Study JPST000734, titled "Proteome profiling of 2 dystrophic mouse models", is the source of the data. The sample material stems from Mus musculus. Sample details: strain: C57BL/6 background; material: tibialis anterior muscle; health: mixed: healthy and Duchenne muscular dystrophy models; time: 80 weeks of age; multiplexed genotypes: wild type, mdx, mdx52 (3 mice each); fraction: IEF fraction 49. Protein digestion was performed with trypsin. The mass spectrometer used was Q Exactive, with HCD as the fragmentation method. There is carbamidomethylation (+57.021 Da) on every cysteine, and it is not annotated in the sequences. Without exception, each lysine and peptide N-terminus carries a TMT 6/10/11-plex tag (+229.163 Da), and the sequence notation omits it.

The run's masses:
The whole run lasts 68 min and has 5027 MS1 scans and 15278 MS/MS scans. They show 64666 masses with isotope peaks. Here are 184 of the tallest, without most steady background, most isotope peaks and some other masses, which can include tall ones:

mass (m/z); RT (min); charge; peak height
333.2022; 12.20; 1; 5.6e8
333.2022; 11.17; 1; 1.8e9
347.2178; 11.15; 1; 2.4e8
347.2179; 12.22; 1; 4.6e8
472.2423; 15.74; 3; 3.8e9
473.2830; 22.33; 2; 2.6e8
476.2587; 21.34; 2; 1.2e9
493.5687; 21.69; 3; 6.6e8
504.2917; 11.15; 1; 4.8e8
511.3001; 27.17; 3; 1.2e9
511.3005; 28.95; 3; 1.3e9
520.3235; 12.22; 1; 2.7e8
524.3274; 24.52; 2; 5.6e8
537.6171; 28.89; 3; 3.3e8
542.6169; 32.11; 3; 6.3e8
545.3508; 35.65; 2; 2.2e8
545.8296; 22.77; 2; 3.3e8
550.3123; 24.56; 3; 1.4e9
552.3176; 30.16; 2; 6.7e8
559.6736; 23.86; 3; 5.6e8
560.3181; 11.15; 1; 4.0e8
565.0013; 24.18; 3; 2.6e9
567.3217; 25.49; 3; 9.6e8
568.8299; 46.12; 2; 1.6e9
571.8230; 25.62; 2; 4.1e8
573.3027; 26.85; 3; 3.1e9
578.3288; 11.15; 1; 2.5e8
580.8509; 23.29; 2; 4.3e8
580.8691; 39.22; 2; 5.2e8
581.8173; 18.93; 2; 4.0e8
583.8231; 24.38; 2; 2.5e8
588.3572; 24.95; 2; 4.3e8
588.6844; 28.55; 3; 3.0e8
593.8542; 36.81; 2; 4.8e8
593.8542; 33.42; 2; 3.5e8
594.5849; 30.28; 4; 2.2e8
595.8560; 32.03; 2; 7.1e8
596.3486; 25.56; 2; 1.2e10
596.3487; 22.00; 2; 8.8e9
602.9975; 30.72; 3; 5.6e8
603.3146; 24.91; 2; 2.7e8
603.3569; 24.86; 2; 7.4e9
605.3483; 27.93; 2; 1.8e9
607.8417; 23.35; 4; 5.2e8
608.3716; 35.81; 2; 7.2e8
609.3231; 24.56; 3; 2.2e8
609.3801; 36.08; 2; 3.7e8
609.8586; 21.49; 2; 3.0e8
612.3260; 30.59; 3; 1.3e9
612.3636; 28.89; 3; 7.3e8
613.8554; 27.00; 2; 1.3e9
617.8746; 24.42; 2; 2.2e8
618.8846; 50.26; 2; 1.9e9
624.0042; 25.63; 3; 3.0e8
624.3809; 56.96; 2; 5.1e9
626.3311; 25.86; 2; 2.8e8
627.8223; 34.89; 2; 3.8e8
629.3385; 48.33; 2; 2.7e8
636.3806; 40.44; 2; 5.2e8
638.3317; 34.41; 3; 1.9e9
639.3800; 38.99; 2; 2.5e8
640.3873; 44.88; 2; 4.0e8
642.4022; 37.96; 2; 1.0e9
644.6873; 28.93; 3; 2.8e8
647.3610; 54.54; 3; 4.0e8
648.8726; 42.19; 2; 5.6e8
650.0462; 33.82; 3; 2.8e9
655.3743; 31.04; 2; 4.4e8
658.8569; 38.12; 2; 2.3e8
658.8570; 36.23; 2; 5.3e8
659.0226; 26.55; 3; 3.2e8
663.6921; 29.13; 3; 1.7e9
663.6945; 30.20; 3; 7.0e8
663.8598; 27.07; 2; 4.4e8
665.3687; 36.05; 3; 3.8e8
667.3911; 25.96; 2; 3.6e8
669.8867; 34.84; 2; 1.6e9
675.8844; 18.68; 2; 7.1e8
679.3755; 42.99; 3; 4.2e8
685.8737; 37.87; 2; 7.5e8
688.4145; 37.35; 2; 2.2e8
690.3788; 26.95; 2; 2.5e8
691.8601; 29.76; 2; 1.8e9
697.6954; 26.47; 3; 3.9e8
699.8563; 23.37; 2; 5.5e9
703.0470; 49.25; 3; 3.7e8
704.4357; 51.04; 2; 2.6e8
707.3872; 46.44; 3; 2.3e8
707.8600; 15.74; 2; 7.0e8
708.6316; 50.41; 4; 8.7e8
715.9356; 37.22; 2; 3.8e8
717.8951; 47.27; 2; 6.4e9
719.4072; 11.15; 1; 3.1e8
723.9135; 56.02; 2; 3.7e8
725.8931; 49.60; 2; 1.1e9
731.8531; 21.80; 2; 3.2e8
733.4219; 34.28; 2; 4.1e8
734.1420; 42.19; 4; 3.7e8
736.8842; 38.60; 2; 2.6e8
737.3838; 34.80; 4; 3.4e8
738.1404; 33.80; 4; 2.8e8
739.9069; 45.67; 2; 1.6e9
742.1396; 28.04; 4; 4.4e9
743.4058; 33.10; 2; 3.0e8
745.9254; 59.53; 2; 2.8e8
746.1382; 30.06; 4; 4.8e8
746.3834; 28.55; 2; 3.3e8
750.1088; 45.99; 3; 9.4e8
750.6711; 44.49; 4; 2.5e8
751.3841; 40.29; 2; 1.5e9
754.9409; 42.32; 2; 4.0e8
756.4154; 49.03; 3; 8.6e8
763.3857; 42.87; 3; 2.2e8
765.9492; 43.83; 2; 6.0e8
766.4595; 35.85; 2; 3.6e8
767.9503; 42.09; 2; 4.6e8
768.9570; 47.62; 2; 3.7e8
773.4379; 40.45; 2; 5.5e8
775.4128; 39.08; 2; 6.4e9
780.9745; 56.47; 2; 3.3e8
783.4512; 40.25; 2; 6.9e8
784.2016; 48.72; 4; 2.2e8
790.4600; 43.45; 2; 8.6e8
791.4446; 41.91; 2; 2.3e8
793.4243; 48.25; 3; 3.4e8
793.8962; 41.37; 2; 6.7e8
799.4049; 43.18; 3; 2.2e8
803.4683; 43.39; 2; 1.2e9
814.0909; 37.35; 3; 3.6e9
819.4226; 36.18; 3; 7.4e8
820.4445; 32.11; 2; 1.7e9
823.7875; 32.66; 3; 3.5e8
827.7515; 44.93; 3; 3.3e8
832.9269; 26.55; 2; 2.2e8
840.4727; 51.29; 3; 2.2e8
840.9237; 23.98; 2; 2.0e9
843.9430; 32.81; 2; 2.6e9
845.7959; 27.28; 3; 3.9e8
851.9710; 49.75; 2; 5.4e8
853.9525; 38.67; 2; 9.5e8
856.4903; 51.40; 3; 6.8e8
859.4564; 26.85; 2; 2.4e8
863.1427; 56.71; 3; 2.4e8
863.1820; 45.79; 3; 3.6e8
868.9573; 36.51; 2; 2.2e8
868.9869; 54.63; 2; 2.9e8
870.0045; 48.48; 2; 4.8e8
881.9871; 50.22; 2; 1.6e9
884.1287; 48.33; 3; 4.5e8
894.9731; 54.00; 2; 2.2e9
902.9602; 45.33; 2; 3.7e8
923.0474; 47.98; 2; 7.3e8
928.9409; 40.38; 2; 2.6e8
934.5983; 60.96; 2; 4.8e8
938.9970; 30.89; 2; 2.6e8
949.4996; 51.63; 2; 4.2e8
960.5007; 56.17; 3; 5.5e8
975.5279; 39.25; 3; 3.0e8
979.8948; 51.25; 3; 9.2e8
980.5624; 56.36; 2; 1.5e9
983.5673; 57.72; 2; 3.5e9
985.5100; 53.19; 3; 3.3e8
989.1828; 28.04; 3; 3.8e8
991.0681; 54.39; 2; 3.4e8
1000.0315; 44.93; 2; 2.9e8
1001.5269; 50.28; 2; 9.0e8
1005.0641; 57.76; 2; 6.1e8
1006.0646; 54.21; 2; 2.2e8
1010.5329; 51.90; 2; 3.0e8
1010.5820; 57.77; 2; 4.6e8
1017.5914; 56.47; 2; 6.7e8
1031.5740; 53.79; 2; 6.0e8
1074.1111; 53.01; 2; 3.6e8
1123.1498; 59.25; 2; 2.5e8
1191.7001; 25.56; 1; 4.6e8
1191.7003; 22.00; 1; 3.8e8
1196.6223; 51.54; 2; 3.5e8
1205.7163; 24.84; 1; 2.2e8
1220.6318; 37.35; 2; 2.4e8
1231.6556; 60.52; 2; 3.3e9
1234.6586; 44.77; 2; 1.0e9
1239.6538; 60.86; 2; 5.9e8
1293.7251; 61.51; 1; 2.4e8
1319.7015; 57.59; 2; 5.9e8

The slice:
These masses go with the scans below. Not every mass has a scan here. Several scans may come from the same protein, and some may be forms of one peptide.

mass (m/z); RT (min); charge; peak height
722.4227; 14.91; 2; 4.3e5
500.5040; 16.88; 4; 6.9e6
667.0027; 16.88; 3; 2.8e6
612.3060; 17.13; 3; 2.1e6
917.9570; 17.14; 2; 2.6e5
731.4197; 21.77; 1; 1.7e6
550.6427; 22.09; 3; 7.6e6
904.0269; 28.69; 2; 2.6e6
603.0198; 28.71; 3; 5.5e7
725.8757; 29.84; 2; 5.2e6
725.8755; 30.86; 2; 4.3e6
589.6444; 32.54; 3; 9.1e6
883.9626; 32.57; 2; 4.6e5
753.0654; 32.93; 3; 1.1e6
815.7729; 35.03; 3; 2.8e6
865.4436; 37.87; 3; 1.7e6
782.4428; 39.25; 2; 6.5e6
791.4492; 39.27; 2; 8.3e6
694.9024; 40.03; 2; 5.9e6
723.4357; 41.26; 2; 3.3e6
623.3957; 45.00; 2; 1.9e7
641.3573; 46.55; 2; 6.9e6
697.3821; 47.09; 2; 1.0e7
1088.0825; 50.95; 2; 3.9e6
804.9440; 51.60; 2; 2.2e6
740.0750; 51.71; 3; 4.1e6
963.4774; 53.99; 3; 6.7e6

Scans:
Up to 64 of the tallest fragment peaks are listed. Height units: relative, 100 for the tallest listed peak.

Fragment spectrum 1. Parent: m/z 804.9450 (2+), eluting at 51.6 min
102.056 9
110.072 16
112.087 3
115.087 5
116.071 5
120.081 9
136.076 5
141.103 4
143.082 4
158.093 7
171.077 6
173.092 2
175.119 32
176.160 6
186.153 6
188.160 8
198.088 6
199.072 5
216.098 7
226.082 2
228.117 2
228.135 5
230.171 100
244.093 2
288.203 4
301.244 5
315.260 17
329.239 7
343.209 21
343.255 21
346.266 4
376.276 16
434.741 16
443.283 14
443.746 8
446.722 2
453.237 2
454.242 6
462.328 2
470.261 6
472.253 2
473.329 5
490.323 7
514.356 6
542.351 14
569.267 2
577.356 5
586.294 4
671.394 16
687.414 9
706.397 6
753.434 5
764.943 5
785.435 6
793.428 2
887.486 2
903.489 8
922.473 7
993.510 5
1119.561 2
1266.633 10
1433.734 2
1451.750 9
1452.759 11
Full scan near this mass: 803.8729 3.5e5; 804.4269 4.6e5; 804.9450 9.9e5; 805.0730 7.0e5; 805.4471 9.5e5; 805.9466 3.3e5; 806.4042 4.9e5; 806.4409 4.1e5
Peak assignments:
175.119,y1+
288.203,y2+
687.414,y6+
903.489,y8+
1119.561,y10+
1266.633,y11+
343.255,b1+
490.323,b2+
577.356,b3+
706.397,b4+
793.428,b5+
922.473,b6+
993.510,b7+
158.093,y1-NH3+
315.260,a1+
462.328,a2+
102.056,imm E
112.087,imm R-NH3
120.081,imm F
230.171,cleaved tag
Sequence: LFSESEASQILR [99%]

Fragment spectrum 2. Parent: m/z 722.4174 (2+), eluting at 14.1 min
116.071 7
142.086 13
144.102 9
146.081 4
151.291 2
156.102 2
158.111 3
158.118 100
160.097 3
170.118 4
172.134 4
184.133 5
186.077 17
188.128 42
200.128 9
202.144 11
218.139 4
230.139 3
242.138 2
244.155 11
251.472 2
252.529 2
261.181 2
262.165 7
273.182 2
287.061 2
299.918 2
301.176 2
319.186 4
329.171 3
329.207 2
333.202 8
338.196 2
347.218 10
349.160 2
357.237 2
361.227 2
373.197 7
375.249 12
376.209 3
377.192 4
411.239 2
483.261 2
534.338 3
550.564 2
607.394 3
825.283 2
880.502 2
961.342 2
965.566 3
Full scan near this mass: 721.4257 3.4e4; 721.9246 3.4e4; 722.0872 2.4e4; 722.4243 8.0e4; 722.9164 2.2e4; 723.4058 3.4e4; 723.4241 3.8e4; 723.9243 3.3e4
Peak assignments: none made
Sequence: unidentified

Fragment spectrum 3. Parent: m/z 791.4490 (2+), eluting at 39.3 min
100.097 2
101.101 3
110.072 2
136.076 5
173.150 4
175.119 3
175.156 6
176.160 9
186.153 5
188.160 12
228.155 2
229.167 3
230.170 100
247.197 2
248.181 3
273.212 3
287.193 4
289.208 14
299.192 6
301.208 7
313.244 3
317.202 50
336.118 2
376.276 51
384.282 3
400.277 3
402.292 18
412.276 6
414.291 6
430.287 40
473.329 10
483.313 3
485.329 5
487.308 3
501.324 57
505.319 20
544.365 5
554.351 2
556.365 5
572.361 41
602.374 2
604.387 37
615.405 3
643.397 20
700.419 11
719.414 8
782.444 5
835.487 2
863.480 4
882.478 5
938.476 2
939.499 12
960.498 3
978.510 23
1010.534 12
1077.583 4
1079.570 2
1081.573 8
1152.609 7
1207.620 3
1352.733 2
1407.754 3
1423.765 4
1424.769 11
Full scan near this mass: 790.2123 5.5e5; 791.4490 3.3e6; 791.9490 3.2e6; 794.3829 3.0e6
Peak assignments:
376.276,y1+
505.319,y2+
604.387,y3+
719.414,y4+
882.478,y5+
939.499,y6+
1010.534,y7+
1081.573,y8+
1152.609,y9+
317.202,b1+
430.287,b2+
501.324,b3+
572.361,b4+
643.397,b5+
700.419,b6+
863.480,b7+
978.510,b8+
1077.583,b9+
487.308,y2-H2O+
412.276,b2-H2O+
483.313,b3-H2O+
554.351,b4-H2O+
960.498,b8-H2O+
289.208,a1+
402.292,a2+
473.329,a3+
544.365,a4+
615.405,a5+
835.487,a7+
782.444,precursor-H2O++
336.118,int. GYD
136.076,imm Y
230.170,cleaved tag
Sequence: SLAAAGYDVEK [99%]

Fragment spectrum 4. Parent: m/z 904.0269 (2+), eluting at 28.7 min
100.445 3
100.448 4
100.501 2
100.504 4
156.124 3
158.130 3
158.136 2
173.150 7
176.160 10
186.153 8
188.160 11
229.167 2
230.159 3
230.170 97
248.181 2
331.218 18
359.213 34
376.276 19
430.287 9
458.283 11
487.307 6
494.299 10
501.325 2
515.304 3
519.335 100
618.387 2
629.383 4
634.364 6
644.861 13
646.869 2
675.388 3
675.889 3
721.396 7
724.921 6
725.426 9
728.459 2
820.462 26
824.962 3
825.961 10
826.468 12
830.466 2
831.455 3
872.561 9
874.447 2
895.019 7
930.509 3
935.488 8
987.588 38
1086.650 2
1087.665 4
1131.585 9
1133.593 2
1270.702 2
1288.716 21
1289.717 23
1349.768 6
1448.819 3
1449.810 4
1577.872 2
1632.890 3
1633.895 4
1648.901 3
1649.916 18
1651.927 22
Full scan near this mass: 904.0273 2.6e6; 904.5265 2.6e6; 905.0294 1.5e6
Peak assignments:
376.276,y1+
519.335,y2+
634.364,y3+
721.396,y4+
820.462,y5+
935.488,y6+
1349.768,y8+
675.388,y8++
724.921,y9++
359.213,b1+
458.283,b2+
515.304,b3+
872.561,b4+
987.588,b5+
494.299,b5++
1086.650,b6+
1288.716,b8+
644.861,b8++
501.325,y2-H2O+
1270.702,b8-H2O+
331.218,a1+
430.287,a2+
487.307,a3+
895.019,precursor-H2O++
629.383,int. VGKD
230.170,cleaved tag
675.889,y8++ 13C
725.426,y9++ 13C
1289.717,b8+ 13C
Sequence: EVGKDVSDE(+14.02)K [90%]

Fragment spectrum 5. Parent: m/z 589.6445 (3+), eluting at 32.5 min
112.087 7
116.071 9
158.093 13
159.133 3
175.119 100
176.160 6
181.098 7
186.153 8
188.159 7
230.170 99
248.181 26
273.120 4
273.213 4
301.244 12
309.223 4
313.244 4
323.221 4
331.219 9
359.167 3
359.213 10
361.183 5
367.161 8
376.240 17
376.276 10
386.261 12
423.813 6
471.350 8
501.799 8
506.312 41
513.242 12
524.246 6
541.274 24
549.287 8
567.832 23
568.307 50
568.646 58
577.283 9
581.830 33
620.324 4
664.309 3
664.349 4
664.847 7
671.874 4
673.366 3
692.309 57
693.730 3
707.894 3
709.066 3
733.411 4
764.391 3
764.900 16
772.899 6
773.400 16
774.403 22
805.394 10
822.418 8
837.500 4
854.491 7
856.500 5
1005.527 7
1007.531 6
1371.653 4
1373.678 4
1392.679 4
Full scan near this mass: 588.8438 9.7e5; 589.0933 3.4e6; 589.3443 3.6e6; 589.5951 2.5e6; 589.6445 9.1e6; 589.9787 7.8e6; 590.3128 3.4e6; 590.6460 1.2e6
Peak assignments:
175.119,y1+
361.183,y3+
181.098,y3++
359.213,b1+
577.283,b2+
692.309,b3+
805.394,b4+
581.830,b5++
158.093,y1-NH3+
273.120,y2-NH3+
541.274,y5-CH4SO+
331.219,a1+
549.287,a2+
664.309,a3+
568.307,precursor-CH4SO+++
112.087,imm R-NH3
230.170,cleaved tag
568.646,precursor-CH4SO+++ 13C
Sequence: EW(+31.99)DLKPM(+15.99)ADR [85%] / EW(+31.99)DLKP(+15.99)MADR [5%]

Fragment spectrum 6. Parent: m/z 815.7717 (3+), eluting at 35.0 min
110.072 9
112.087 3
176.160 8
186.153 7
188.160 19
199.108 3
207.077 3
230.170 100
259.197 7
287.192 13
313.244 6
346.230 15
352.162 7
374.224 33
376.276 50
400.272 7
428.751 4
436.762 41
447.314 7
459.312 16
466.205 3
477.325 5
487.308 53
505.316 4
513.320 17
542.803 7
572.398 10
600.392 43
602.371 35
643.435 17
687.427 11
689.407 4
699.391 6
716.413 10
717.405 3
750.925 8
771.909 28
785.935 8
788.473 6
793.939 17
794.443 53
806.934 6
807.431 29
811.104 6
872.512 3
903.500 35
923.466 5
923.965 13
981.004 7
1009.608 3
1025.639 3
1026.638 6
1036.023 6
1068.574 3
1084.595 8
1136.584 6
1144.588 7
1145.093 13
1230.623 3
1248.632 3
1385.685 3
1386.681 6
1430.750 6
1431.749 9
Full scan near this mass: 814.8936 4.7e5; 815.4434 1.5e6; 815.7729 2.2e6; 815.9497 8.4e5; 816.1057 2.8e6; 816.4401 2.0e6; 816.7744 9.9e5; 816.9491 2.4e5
Peak assignments:
376.276,y1+
505.316,y2+
602.371,y3+
716.413,y4+
872.512,y5+
436.762,y5++
1084.595,y7+
542.803,y7++
771.909,y12++
923.466,y15++
287.192,b1+
374.224,b2+
487.308,b3+
600.392,b4+
687.427,b5+
788.473,b6+
903.500,b7+
1248.632,b11+
699.391,y4-NH3+
1230.623,b11-H2O+
259.197,a1+
346.230,a2+
459.312,a3+
572.398,a4+
112.087,imm R-NH3
230.170,cleaved tag
Sequence: GSLISTDSGNSLPDRNPEK [99%]

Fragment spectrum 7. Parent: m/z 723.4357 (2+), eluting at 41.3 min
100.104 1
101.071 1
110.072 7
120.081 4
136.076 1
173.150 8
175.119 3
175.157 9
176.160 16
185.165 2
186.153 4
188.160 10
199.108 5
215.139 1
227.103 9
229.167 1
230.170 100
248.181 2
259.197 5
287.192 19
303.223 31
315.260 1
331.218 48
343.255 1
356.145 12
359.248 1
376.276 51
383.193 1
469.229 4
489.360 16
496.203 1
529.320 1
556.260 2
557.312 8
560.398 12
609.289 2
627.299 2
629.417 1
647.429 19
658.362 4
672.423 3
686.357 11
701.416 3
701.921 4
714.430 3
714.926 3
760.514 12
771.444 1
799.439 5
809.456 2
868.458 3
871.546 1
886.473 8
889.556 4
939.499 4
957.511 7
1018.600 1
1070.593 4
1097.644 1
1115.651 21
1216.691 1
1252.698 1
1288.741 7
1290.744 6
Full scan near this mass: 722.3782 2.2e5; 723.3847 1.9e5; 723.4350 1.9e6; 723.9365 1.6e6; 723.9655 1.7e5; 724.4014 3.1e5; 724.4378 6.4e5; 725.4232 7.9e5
Peak assignments:
376.276,y1+
489.360,y2+
560.398,y3+
647.429,y4+
760.514,y5+
889.556,y6+
1018.600,y7+
1115.651,y8+
331.218,b1+
557.312,b3+
686.357,b4+
799.439,b5+
886.473,b6+
957.511,b7+
1070.593,b8+
359.248,y1-NH3+
629.417,y4-H2O+
871.546,y6-H2O+
1097.644,y8-H2O+
868.458,b6-H2O+
939.499,b7-H2O+
303.223,a1+
529.320,a3+
658.362,a4+
771.444,a5+
714.430,precursor-H2O++
714.926,precursor-NH3++
199.108,int. PE-CO
227.103,int. PE
356.145,int. PEE
469.229,int. PEEL
556.260,int. PEELS
627.299,int. PEELSA
230.170,cleaved tag
Sequence: TPEELSAIK [99%]

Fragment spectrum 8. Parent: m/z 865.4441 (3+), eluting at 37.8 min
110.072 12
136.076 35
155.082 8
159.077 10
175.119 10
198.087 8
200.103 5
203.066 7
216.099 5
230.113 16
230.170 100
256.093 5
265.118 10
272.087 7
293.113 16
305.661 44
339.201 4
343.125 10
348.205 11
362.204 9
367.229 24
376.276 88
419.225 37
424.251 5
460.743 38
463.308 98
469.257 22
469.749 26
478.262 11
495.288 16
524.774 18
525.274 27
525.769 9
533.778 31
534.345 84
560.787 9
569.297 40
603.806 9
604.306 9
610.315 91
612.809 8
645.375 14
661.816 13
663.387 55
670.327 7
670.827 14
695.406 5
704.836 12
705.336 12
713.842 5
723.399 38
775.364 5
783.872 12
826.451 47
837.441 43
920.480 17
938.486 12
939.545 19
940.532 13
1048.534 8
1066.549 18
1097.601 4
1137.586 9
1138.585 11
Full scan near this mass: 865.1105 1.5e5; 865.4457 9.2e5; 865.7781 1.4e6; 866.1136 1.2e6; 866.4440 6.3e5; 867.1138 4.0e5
Peak assignments:
376.276,y1+
463.308,y2+
534.345,y3+
663.387,y4+
826.451,y5+
1097.601,y8+
367.229,b1+
424.251,b2+
495.288,b3+
610.315,b4+
305.661,b4++
723.399,b5+
362.204,b5++
837.441,b6+
419.225,b6++
938.486,b7+
469.749,b7++
1066.549,b8+
533.778,b8++
1137.586,b9+
569.297,b9++
612.809,b10++
670.327,b11++
713.842,b12++
645.375,y4-H2O+
920.480,b7-H2O+
460.743,b7-H2O++
1048.534,b8-H2O+
524.774,b8-H2O++
560.787,b9-NH3++
603.806,b10-H2O++
661.816,b11-NH3++
704.836,b12-H2O++
783.872,b14-H2O++
695.406,a5+
159.077,int. AS
198.087,int. NT-H2O
200.103,int. QA
203.066,int. SD
216.099,int. NT
230.113,int. TQ
265.118,int. YE-CO
293.113,int. YE
110.072,imm H
136.076,imm Y
230.170,cleaved tag
604.306,b10-H2O++ 13C
705.336,b12-H2O++ 13C
1138.585,b9+ 13C
Sequence: HGADINTQASDSASALYEASK [99%]

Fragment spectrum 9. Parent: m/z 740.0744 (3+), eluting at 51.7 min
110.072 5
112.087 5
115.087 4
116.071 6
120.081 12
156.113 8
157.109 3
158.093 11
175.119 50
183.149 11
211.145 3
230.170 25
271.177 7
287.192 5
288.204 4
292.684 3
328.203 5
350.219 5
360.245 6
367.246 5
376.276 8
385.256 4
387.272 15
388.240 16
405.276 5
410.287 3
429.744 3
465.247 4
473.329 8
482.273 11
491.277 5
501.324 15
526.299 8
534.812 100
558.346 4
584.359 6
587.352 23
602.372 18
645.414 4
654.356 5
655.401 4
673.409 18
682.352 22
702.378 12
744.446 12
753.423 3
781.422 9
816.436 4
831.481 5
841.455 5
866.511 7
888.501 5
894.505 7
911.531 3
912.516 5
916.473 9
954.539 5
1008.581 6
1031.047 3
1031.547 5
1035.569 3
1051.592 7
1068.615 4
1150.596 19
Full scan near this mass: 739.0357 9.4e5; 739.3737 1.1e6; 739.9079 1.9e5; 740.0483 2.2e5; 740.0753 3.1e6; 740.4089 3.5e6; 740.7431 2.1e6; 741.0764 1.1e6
Peak assignments:
175.119,y1+
288.204,y2+
387.272,y3+
587.352,y5+
702.378,y6+
429.744,y7++
1068.615,y9+
534.812,y9++
287.192,b1+
388.240,b2+
501.324,b3+
602.372,b4+
673.409,b5+
744.446,b6+
831.481,b7+
888.501,b8+
1035.569,b9+
1150.596,b10+
816.436,b14++
916.473,b16++
157.109,y1-H2O+
158.093,y1-NH3+
271.177,y2-NH3+
841.455,y7-NH3+
954.539,y8-NH3+
1051.592,y9-NH3+
526.299,y9-NH3++
584.359,b4-H2O+
655.401,b5-H2O+
360.245,a2+
473.329,a3+
645.414,a5+
183.149,int. PL-CO
211.145,int. PL
367.246,int. PLR
482.273,int. DPLR
682.352,int. PLRDAE
112.087,imm R-NH3
120.081,imm F
230.170,cleaved tag
Sequence: GTITAASGFDPLRDAEVLR [99%]

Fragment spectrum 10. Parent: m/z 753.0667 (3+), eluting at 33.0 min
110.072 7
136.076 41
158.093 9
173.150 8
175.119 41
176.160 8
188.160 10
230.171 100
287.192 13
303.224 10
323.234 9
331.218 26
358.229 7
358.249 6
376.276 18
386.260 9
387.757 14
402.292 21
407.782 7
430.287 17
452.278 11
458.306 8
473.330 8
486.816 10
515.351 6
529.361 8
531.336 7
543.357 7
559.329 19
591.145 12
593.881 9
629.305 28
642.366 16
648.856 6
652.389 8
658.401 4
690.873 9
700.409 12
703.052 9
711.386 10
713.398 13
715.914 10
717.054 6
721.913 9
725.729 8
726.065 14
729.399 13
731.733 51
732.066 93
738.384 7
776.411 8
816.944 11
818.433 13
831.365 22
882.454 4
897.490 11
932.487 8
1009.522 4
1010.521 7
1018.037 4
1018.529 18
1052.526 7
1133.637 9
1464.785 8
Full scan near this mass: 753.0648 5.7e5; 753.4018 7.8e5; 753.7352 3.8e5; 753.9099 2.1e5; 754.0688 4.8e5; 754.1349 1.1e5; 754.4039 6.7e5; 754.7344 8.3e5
Peak assignments:
175.119,y1+
323.234,y3++
387.757,y4++
452.278,y5++
1133.637,y7+
648.856,y8++
1464.785,y10+
776.411,y11++
331.218,b1+
430.287,b2+
559.329,b3+
158.093,y1-NH3+
515.351,y2-NH3+
642.366,b4-CH4SO+
729.399,b5-CH4SO+
897.490,b7-CH4SO+
303.224,a1+
402.292,a2+
531.336,a3+
731.733,precursor-CH4SO+++
136.076,imm Y
230.171,cleaved tag
732.066,precursor-CH4SO+++ 13C
Sequence: TVEM(+15.99)SPAYTEEELKR [99%]

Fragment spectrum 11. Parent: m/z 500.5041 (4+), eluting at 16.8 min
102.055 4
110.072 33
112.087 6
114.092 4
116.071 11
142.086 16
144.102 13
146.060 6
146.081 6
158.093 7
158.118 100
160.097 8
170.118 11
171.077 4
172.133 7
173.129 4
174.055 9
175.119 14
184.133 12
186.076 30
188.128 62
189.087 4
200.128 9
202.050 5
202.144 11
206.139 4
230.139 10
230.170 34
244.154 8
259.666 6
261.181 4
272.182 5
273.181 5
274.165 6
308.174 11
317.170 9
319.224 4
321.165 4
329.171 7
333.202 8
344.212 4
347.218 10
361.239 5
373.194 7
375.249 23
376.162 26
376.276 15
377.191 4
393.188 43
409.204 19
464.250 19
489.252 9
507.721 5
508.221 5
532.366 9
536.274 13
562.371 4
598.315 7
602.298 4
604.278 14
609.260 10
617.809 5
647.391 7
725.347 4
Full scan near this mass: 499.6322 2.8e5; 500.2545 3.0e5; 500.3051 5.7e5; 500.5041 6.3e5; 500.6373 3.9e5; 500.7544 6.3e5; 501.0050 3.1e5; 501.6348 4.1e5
Peak assignments:
175.119,y1+
393.188,y2+
508.221,y3+
609.260,y4+
344.212,b1+
308.174,b3++
409.204,b5++
464.250,b8+++
536.274,b10+++
158.093,y1-NH3+
376.162,y2-NH3+
598.315,b3-NH3+
112.087,imm R-NH3
230.170,cleaved tag
Sequence: NRDSDKTDTDW(+31.99)R [90%]

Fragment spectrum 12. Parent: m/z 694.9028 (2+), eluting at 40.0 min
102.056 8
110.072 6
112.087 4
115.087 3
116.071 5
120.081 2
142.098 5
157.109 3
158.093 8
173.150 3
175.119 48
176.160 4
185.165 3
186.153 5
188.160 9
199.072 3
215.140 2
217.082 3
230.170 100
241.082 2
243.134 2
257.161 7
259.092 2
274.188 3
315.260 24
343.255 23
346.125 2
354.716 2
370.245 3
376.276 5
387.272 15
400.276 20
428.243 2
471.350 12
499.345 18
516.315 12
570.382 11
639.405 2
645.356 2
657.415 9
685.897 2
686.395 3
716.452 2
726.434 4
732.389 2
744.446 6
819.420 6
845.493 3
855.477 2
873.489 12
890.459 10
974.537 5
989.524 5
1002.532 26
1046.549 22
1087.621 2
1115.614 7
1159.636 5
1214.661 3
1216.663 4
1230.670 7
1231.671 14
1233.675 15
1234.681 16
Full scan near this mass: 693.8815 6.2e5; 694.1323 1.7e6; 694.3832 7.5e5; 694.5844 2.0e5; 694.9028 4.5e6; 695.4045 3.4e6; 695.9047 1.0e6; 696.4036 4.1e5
Peak assignments:
175.119,y1+
274.188,y2+
387.272,y3+
516.315,y4+
645.356,y5+
732.389,y6+
819.420,y7+
890.459,y8+
989.524,y9+
1046.549,y10+
343.255,b1+
400.276,b2+
499.345,b3+
570.382,b4+
657.415,b5+
744.446,b6+
873.489,b7+
1002.532,b8+
1115.614,b9+
157.109,y1-H2O+
158.093,y1-NH3+
257.161,y2-NH3+
370.245,y3-NH3+
639.405,b5-H2O+
726.434,b6-H2O+
855.477,b7-H2O+
315.260,a1+
471.350,a3+
716.452,a6+
845.493,a7+
974.537,a8+
1087.621,a9+
685.897,precursor-H2O++
686.395,precursor-NH3++
199.072,int. SE-H2O
215.140,int. EL-CO
217.082,int. SE
241.082,int. EE-H2O
243.134,int. EL
259.092,int. EE
346.125,int. SEE
102.056,imm E
112.087,imm R-NH3
230.170,cleaved tag
Sequence: IGVASSEELVR [99%]

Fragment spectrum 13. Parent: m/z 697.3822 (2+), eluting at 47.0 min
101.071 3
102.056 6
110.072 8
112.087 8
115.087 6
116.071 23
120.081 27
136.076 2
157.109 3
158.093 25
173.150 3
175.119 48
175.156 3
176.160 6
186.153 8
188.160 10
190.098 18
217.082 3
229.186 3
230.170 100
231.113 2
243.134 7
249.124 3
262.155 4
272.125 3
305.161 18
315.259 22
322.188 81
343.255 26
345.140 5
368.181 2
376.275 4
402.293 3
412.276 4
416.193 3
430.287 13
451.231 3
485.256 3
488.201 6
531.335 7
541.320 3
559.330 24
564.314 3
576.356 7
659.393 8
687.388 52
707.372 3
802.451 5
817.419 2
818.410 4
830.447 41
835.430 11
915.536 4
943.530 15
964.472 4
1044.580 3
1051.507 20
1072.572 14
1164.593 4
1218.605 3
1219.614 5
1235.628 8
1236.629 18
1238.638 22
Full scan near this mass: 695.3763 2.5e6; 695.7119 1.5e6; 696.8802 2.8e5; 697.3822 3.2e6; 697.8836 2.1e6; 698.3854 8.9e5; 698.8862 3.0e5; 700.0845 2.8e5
Peak assignments:
175.119,y1+
322.188,y2+
451.231,y3+
564.314,y4+
707.372,y5+
835.430,y6+
964.472,y7+
1051.507,y8+
343.255,b1+
430.287,b2+
559.330,b3+
687.388,b4+
830.447,b5+
943.530,b6+
1072.572,b7+
157.109,y1-H2O+
158.093,y1-NH3+
305.161,y2-NH3+
817.419,y6-H2O+
818.410,y6-NH3+
412.276,b2-H2O+
541.320,b3-H2O+
315.259,a1+
402.293,a2+
531.335,a3+
659.393,a4+
802.451,a5+
915.536,a6+
1044.580,a7+
217.082,int. SE
243.134,int. LE
272.125,int. QE(+14.02)
345.140,int. SEQ
488.201,int. SEQE(+14.02)
101.071,imm Q
102.056,imm E
112.087,imm R-NH3
120.081,imm F
230.170,cleaved tag
Sequence: LSEQE(+14.02)LEFR [90%]

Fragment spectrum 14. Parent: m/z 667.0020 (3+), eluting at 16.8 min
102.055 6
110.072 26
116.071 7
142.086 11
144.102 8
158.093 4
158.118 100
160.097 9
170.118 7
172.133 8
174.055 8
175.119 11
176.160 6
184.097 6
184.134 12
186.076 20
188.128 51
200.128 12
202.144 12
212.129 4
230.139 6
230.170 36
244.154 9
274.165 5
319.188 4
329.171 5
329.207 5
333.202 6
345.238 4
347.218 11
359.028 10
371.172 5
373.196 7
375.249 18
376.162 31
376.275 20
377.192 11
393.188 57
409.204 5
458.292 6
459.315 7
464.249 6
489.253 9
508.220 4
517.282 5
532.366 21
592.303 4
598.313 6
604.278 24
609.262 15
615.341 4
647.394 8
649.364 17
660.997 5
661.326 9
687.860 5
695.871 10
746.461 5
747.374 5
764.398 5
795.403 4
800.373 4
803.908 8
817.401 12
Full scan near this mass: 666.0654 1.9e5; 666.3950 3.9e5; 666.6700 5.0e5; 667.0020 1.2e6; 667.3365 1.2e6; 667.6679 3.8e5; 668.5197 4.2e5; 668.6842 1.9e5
Same neutral mass as scan 11, at another charge and at about the same time. The peaks in common include that scan's b5++, y1+, y2+, y3+ and y4+.
Peak assignments:
175.119,y1+
393.188,y2+
508.220,y3+
609.262,y4+
615.341,b3+
817.401,b5+
409.204,b5++
695.871,b8++
803.908,b10++
158.093,y1-NH3+
376.162,y2-NH3+
598.313,b3-NH3+
800.373,b5-NH3+
660.997,precursor-H2O+++
661.326,precursor-NH3+++
230.170,cleaved tag
Sequence: NRDSDKTDTDW(+31.99)R [90%]

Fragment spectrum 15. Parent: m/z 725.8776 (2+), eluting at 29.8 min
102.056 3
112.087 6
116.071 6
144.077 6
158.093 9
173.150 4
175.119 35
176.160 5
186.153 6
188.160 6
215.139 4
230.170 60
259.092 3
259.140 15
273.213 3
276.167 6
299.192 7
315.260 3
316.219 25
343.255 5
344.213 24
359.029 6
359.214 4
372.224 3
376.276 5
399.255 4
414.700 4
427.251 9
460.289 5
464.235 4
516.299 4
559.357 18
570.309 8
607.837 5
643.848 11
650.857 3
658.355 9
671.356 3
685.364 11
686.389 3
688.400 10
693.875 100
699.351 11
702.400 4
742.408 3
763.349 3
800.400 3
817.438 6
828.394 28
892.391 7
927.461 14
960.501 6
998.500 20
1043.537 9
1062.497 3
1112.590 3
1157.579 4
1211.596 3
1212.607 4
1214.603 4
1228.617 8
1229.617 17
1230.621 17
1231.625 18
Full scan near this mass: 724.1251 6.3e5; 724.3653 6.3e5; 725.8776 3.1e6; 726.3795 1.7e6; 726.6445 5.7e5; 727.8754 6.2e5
Peak assignments:
175.119,y1+
276.167,y2+
460.289,y4+
559.357,y5+
688.400,y6+
817.438,y7+
960.501,y8+
344.213,b1+
763.349,b4+
892.391,b5+
1062.497,b7+
158.093,y1-NH3+
259.140,y2-NH3+
372.224,y3-NH3+
1043.537,y9-CH4SO+
427.251,b2-CH4SO+
570.309,b3-CH4SO+
699.351,b4-CH4SO+
828.394,b5-CH4SO+
927.461,b6-CH4SO+
998.500,b7-CH4SO+
1157.579,b8-H2O+
316.219,a1+
693.875,precursor-CH4SO++
102.056,imm E
112.087,imm R-NH3
230.170,cleaved tag
Sequence: NM(+15.99)E(+14.02)EEVAITR [85%]

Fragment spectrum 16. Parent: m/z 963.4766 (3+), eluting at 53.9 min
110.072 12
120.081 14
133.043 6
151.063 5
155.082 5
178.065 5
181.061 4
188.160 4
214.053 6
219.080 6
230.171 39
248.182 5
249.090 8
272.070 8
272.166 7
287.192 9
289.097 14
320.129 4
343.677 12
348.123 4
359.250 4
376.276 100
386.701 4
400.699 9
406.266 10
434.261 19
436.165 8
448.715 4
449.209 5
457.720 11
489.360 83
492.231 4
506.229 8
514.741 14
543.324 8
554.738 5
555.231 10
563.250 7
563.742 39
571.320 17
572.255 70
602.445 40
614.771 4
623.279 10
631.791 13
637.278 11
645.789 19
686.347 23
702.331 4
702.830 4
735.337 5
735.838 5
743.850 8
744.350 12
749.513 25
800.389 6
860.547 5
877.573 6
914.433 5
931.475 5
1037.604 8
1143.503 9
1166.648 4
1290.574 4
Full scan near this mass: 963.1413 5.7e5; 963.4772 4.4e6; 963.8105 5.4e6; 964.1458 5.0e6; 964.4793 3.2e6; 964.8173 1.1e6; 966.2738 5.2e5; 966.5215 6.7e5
Peak assignments:
376.276,y1+
489.360,y2+
602.445,y3+
749.513,y4+
877.573,y5+
1037.604,y6+
1166.648,y7+
287.192,b1+
434.261,b2+
571.320,b3+
686.347,b4+
343.677,b4++
800.389,b5+
400.699,b5++
914.433,b6+
457.720,b6++
514.741,b7++
1143.503,b8+
572.255,b8++
1290.574,b9+
645.789,b9++
702.331,b10++
359.250,y1-NH3+
860.547,y5-NH3+
448.715,b6-H2O++
449.209,b6-NH3++
506.229,b7-NH3++
563.250,b8-H2O++
563.742,b8-NH3++
637.278,b9-NH3++
743.850,b11-H2O++
406.266,a2+
543.324,a3+
219.080,int. M(+15.99)A
249.090,int. TM(+15.99)
289.097,int. CQ
320.129,int. TM(+15.99)A
348.123,int. M(+15.99)AE
436.165,int. CQF
110.072,imm H
120.081,imm F
133.043,imm C(cam)
230.171,cleaved tag
702.830,b10++ 13C
744.350,b11-H2O++ 13C
Sequence: GFHDNNNDFLTM(+15.99)AECQFIIK [99%]

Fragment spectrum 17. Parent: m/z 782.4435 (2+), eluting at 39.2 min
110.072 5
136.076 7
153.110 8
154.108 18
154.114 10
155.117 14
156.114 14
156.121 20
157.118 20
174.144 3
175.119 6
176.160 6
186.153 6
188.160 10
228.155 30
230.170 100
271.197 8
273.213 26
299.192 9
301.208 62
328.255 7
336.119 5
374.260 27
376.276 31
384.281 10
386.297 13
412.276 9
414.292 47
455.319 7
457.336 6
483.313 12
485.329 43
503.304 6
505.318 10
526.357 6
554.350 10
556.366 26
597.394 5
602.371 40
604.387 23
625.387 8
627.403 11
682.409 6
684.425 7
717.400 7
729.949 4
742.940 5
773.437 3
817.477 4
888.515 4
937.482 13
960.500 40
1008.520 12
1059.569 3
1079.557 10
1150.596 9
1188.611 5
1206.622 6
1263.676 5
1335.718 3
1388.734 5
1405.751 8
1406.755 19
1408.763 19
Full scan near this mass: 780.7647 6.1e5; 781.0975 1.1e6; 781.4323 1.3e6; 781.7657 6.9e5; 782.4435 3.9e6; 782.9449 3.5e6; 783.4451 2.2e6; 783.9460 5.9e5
Against scan 3, this peptide measures about 18.01 Da lighter. Shared peaks include that scan's y1+, y2+ and y3+. Shifted by that mass: scan 3's b1+ to 299.192, b2+ to 412.276, b3+ to 483.313, b4+ to 554.350, b5+ to 625.387.
Peak assignments:
376.276,y1+
505.318,y2+
604.387,y3+
299.192,b1+
412.276,b2+
483.313,b3+
554.350,b4+
625.387,b5+
682.409,b6+
960.500,b8+
1059.569,b9+
1188.611,b10+
271.197,a1+
384.281,a2+
455.319,a3+
526.357,a4+
597.394,a5+
773.437,precursor-H2O++
336.119,int. GYD
136.076,imm Y
230.170,cleaved tag
Sequence: S(-18.01)LAAAGYDVEK [90%]

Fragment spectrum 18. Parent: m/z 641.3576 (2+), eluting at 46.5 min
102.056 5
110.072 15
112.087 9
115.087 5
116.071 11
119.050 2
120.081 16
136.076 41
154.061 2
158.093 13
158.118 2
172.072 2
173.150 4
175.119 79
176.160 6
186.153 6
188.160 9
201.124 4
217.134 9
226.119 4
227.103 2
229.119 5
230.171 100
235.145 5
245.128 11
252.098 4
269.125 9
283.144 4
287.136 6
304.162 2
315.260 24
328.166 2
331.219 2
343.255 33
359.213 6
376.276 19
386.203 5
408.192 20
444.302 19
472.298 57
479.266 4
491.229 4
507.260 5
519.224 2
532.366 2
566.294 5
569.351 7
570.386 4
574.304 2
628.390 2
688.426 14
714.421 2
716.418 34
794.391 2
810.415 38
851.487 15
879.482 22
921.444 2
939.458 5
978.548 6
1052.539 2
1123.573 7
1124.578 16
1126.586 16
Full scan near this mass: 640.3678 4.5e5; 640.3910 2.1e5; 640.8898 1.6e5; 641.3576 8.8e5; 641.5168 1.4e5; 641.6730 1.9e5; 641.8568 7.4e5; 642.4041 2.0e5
Peak assignments:
175.119,y1+
304.162,y2+
566.294,y4+
810.415,y6+
939.458,y7+
343.255,b1+
472.298,b2+
569.351,b3+
716.418,b4+
879.482,b5+
978.548,b6+
158.093,y1-NH3+
287.136,y2-NH3+
386.203,y3-NH3+
921.444,y7-H2O+
315.260,a1+
444.302,a2+
688.426,a4+
851.487,a5+
201.124,int. VE-CO
217.134,int. PF-CO
227.103,int. EP
229.119,int. VE
245.128,int. PF
408.192,int. PFY
507.260,int. PFYV
102.056,imm E
112.087,imm R-NH3
120.081,imm F
136.076,imm Y
230.171,cleaved tag
Sequence: LEPFYVER [99%]

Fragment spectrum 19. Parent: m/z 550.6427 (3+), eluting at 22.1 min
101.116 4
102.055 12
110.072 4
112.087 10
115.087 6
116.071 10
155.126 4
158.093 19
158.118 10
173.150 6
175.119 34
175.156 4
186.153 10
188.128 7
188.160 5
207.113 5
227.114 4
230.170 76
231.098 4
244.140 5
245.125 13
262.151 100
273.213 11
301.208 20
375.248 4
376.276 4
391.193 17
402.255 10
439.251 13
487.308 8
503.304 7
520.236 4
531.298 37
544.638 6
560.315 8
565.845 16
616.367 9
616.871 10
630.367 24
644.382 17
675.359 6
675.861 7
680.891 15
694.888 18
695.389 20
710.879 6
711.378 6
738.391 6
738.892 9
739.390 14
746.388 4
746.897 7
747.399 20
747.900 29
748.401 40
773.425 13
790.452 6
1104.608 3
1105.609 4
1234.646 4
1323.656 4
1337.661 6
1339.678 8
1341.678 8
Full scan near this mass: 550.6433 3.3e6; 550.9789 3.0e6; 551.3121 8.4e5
Peak assignments:
175.119,y1+
262.151,y2+
391.193,y3+
520.236,y4+
439.251,y5++
560.315,y7++
675.359,y9++
301.208,b1+
402.255,b2+
531.298,b3+
644.382,b4+
773.425,b5+
565.845,b6++
630.367,b7++
694.888,b8++
158.093,y1-NH3+
244.140,y2-H2O+
245.125,y2-NH3+
273.213,a1+
503.304,a3+
544.638,precursor-H2O+++
231.098,int. TE
487.308,int. EK
102.055,imm E
112.087,imm R-NH3
230.170,cleaved tag
675.861,y9++ 13C
695.389,b8++ 13C
Sequence: ATELEKEESR [99%]

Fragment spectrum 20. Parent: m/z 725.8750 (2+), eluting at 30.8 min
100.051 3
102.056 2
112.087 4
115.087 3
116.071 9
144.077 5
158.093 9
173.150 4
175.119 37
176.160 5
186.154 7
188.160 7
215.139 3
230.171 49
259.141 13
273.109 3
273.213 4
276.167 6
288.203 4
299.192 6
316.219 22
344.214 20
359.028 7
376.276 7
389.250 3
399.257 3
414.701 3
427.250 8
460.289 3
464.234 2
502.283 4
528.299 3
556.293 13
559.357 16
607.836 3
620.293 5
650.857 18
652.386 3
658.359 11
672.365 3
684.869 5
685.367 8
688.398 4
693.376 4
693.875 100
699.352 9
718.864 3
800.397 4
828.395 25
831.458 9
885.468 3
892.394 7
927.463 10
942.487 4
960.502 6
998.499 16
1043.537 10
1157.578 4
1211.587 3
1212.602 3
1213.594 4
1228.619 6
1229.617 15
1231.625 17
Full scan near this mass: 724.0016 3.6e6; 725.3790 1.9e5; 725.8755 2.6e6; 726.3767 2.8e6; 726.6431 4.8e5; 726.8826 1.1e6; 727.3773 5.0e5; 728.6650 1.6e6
The same precursor as scan 15. A modification may sit on another residue here, which would move the fragments between the two sites. Shared peaks include scan 15's b1+, b5+, y1+, y2+, y4+, y5+, y6+ and y8+.
Peak assignments:
175.119,y1+
276.167,y2+
389.250,y3+
460.289,y4+
559.357,y5+
688.398,y6+
831.458,y7+
960.502,y8+
344.214,b1+
620.293,b3+
892.394,b5+
158.093,y1-NH3+
259.141,y2-NH3+
942.487,y8-H2O+
1043.537,y9-CH4SO+
427.250,b2-CH4SO+
556.293,b3-CH4SO+
699.352,b4-CH4SO+
828.395,b5-CH4SO+
927.463,b6-CH4SO+
998.499,b7-CH4SO+
1157.578,b8-H2O+
316.219,a1+
693.875,precursor-CH4SO++
102.056,imm E
112.087,imm R-NH3
230.171,cleaved tag
Sequence: NM(+15.99)EE(+14.02)EVAITR [85%] / NM(+15.99)EEE(+14.02)VAITR [5%]

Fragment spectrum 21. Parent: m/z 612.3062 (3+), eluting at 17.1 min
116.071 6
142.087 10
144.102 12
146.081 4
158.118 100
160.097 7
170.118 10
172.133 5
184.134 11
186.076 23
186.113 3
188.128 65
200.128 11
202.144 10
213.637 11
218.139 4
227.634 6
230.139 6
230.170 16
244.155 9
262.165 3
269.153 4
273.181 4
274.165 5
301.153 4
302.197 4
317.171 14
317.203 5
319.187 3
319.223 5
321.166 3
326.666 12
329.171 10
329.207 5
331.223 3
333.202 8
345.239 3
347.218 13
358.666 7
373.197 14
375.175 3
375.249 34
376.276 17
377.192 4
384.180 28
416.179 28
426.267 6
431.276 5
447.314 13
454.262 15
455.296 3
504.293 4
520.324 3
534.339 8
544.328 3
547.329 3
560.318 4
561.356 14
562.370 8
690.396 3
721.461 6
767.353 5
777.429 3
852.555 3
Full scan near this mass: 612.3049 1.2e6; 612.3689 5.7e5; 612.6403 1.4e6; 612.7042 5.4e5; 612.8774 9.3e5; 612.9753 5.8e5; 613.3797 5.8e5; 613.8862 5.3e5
Peak assignments:
376.276,y1+
447.314,y2+
561.356,y3+
690.396,y4+
777.429,y5+
317.203,b1+
454.262,b2+
227.634,b2++
301.153,b3++
358.666,b4++
416.179,b5++
544.328,y3-NH3+
767.353,b5-CH4SO+
426.267,a2+
230.170,cleaved tag
Sequence: SHM(+15.99)DDLNSENAK [99%]

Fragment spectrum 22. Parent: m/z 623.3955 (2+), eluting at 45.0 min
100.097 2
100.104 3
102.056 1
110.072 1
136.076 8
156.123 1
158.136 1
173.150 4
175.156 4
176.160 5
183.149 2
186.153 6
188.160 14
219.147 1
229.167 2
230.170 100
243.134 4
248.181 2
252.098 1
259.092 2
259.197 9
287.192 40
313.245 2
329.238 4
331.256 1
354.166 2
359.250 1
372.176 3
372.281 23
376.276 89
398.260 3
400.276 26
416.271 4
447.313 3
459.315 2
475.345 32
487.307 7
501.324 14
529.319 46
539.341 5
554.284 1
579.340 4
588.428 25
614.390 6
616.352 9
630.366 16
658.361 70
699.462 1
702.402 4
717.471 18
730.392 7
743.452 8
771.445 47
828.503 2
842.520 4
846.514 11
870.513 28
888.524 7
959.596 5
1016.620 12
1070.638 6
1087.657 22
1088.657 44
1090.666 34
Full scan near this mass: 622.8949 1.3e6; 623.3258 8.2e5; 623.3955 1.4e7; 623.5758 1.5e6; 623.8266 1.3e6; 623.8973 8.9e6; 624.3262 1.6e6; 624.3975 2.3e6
Peak assignments:
376.276,y1+
475.345,y2+
588.428,y3+
717.471,y4+
846.514,y5+
959.596,y6+
287.192,b1+
400.276,b2+
529.319,b3+
658.361,b4+
771.445,b5+
870.513,b6+
359.250,y1-NH3+
699.462,y4-H2O+
828.503,y5-H2O+
259.197,a1+
372.281,a2+
501.324,a3+
630.366,a4+
743.452,a5+
842.520,a6+
614.390,precursor-H2O++
243.134,int. LE
259.092,int. EE
354.166,int. LEE-H2O
372.176,int. LEE
102.056,imm E
230.170,cleaved tag
Sequence: GLEELVK [99%]

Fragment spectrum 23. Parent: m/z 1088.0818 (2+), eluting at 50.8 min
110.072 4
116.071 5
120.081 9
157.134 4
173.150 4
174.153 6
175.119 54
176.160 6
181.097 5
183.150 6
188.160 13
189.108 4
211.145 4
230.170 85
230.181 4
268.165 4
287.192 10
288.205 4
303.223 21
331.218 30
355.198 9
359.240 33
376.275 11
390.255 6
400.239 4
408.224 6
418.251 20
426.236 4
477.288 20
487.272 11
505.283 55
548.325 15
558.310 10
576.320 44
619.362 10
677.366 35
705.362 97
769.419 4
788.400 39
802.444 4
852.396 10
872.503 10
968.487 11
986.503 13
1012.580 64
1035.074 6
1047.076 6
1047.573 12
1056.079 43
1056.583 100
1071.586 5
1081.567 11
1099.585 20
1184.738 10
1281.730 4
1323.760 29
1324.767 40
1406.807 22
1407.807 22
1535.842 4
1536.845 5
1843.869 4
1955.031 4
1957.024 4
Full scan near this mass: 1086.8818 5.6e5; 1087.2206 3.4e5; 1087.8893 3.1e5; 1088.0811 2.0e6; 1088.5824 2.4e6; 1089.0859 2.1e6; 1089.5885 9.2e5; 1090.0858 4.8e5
Peak assignments:
175.119,y1+
288.205,y2+
359.240,y3+
802.444,y8+
1012.580,y10+
1323.760,y13+
331.218,b1+
418.251,b2+
505.283,b3+
576.320,b4+
705.362,b5+
852.396,b6+
1406.807,y14-CH4SO+
1535.842,y15-CH4SO+
400.239,b2-H2O+
487.272,b3-H2O+
558.310,b4-H2O+
788.400,b6-CH4SO+
986.503,b8-CH4SO+
1099.585,b9-CH4SO+
303.223,a1+
390.255,a2+
477.288,a3+
548.325,a4+
677.366,a5+
1056.079,precursor-CH4SO++
183.150,int. IP-CO
211.145,int. IP
268.165,int. PLG
355.198,int. PLGS
426.236,int. PLGSA
230.170,cleaved tag
1056.583,precursor-CH4SO++ 13C
1324.767,y13+ 13C
1407.807,y14-CH4SO+ 13C
1536.845,y15-CH4SO+ 13C
Sequence: TSSAEM(+15.99)PTIPLGSAVEAIR [99%]

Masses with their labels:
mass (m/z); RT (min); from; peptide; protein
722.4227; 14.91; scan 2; unknown; -
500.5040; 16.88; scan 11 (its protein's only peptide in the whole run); NRDSDKTDTDW(+31.99)R; Eif4b (rests on one peptide)
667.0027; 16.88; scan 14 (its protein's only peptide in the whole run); NRDSDKTDTDW(+31.99)R; Eif4b (rests on one peptide)
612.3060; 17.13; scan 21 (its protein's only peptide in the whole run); SHM(+15.99)DDLNSENAK; Golgb1 (rests on one peptide)
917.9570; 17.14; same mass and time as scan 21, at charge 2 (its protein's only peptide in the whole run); SHM(+15.99)DDLNSENAK; Golgb1 (rests on one peptide)
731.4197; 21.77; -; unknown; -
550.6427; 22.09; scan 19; ATELEKEESR; Tnni2
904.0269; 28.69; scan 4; EVGKDVSDE(+14.02)K; Cs
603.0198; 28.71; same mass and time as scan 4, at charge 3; EVGKDVSDE(+14.02)K; Cs
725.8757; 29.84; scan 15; NM(+15.99)E(+14.02)EEVAITR; Ogdh
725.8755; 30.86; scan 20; NM(+15.99)EE(+14.02)EVAITR (site uncertain); Ogdh
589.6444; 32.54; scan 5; EW(+31.99)DLKPM(+15.99)ADR (site uncertain); Aldh4a1
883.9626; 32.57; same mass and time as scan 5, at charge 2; EW(+31.99)DLKPM(+15.99)ADR (site uncertain); Aldh4a1
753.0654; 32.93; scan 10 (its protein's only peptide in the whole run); TVEM(+15.99)SPAYTEEELKR; Nucb1 (rests on one peptide)
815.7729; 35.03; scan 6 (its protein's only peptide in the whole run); GSLISTDSGNSLPDRNPEK; Dock9 (rests on one peptide)
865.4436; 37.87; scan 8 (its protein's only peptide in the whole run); HGADINTQASDSASALYEASK; Asb2 (rests on one peptide)
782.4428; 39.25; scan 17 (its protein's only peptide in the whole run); S(-18.01)LAAAGYDVEK; H1-1 (rests on one peptide)
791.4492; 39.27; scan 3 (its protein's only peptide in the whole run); SLAAAGYDVEK; H1-1 (rests on one peptide)
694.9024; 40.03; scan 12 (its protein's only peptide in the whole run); IGVASSEELVR; Snap29 (rests on one peptide)
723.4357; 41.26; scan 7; TPEELSAIK; Anxa5
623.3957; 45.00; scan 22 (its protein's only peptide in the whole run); GLEELVK; Flnb (rests on one peptide)
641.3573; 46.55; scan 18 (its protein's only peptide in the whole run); LEPFYVER; Dpp8 (rests on one peptide)
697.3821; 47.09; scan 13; LSEQE(+14.02)LEFR; Immt
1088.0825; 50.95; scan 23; TSSAEM(+15.99)PTIPLGSAVEAIR; Immt
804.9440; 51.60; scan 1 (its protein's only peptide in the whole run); LFSESEASQILR; Rps6ka4 (rests on one peptide)
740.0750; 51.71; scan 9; GTITAASGFDPLRDAEVLR; Anxa11
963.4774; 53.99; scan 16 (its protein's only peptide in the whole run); GFHDNNNDFLTM(+15.99)AECQFIIK; Ano10 (rests on one peptide)

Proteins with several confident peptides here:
- Scans 13 and 23: 2 peptides of MICOS complex subunit Mic60 (Immt, Q8CAQ8). These scans cover residues 516-524 and 581-599 of its 757 residues.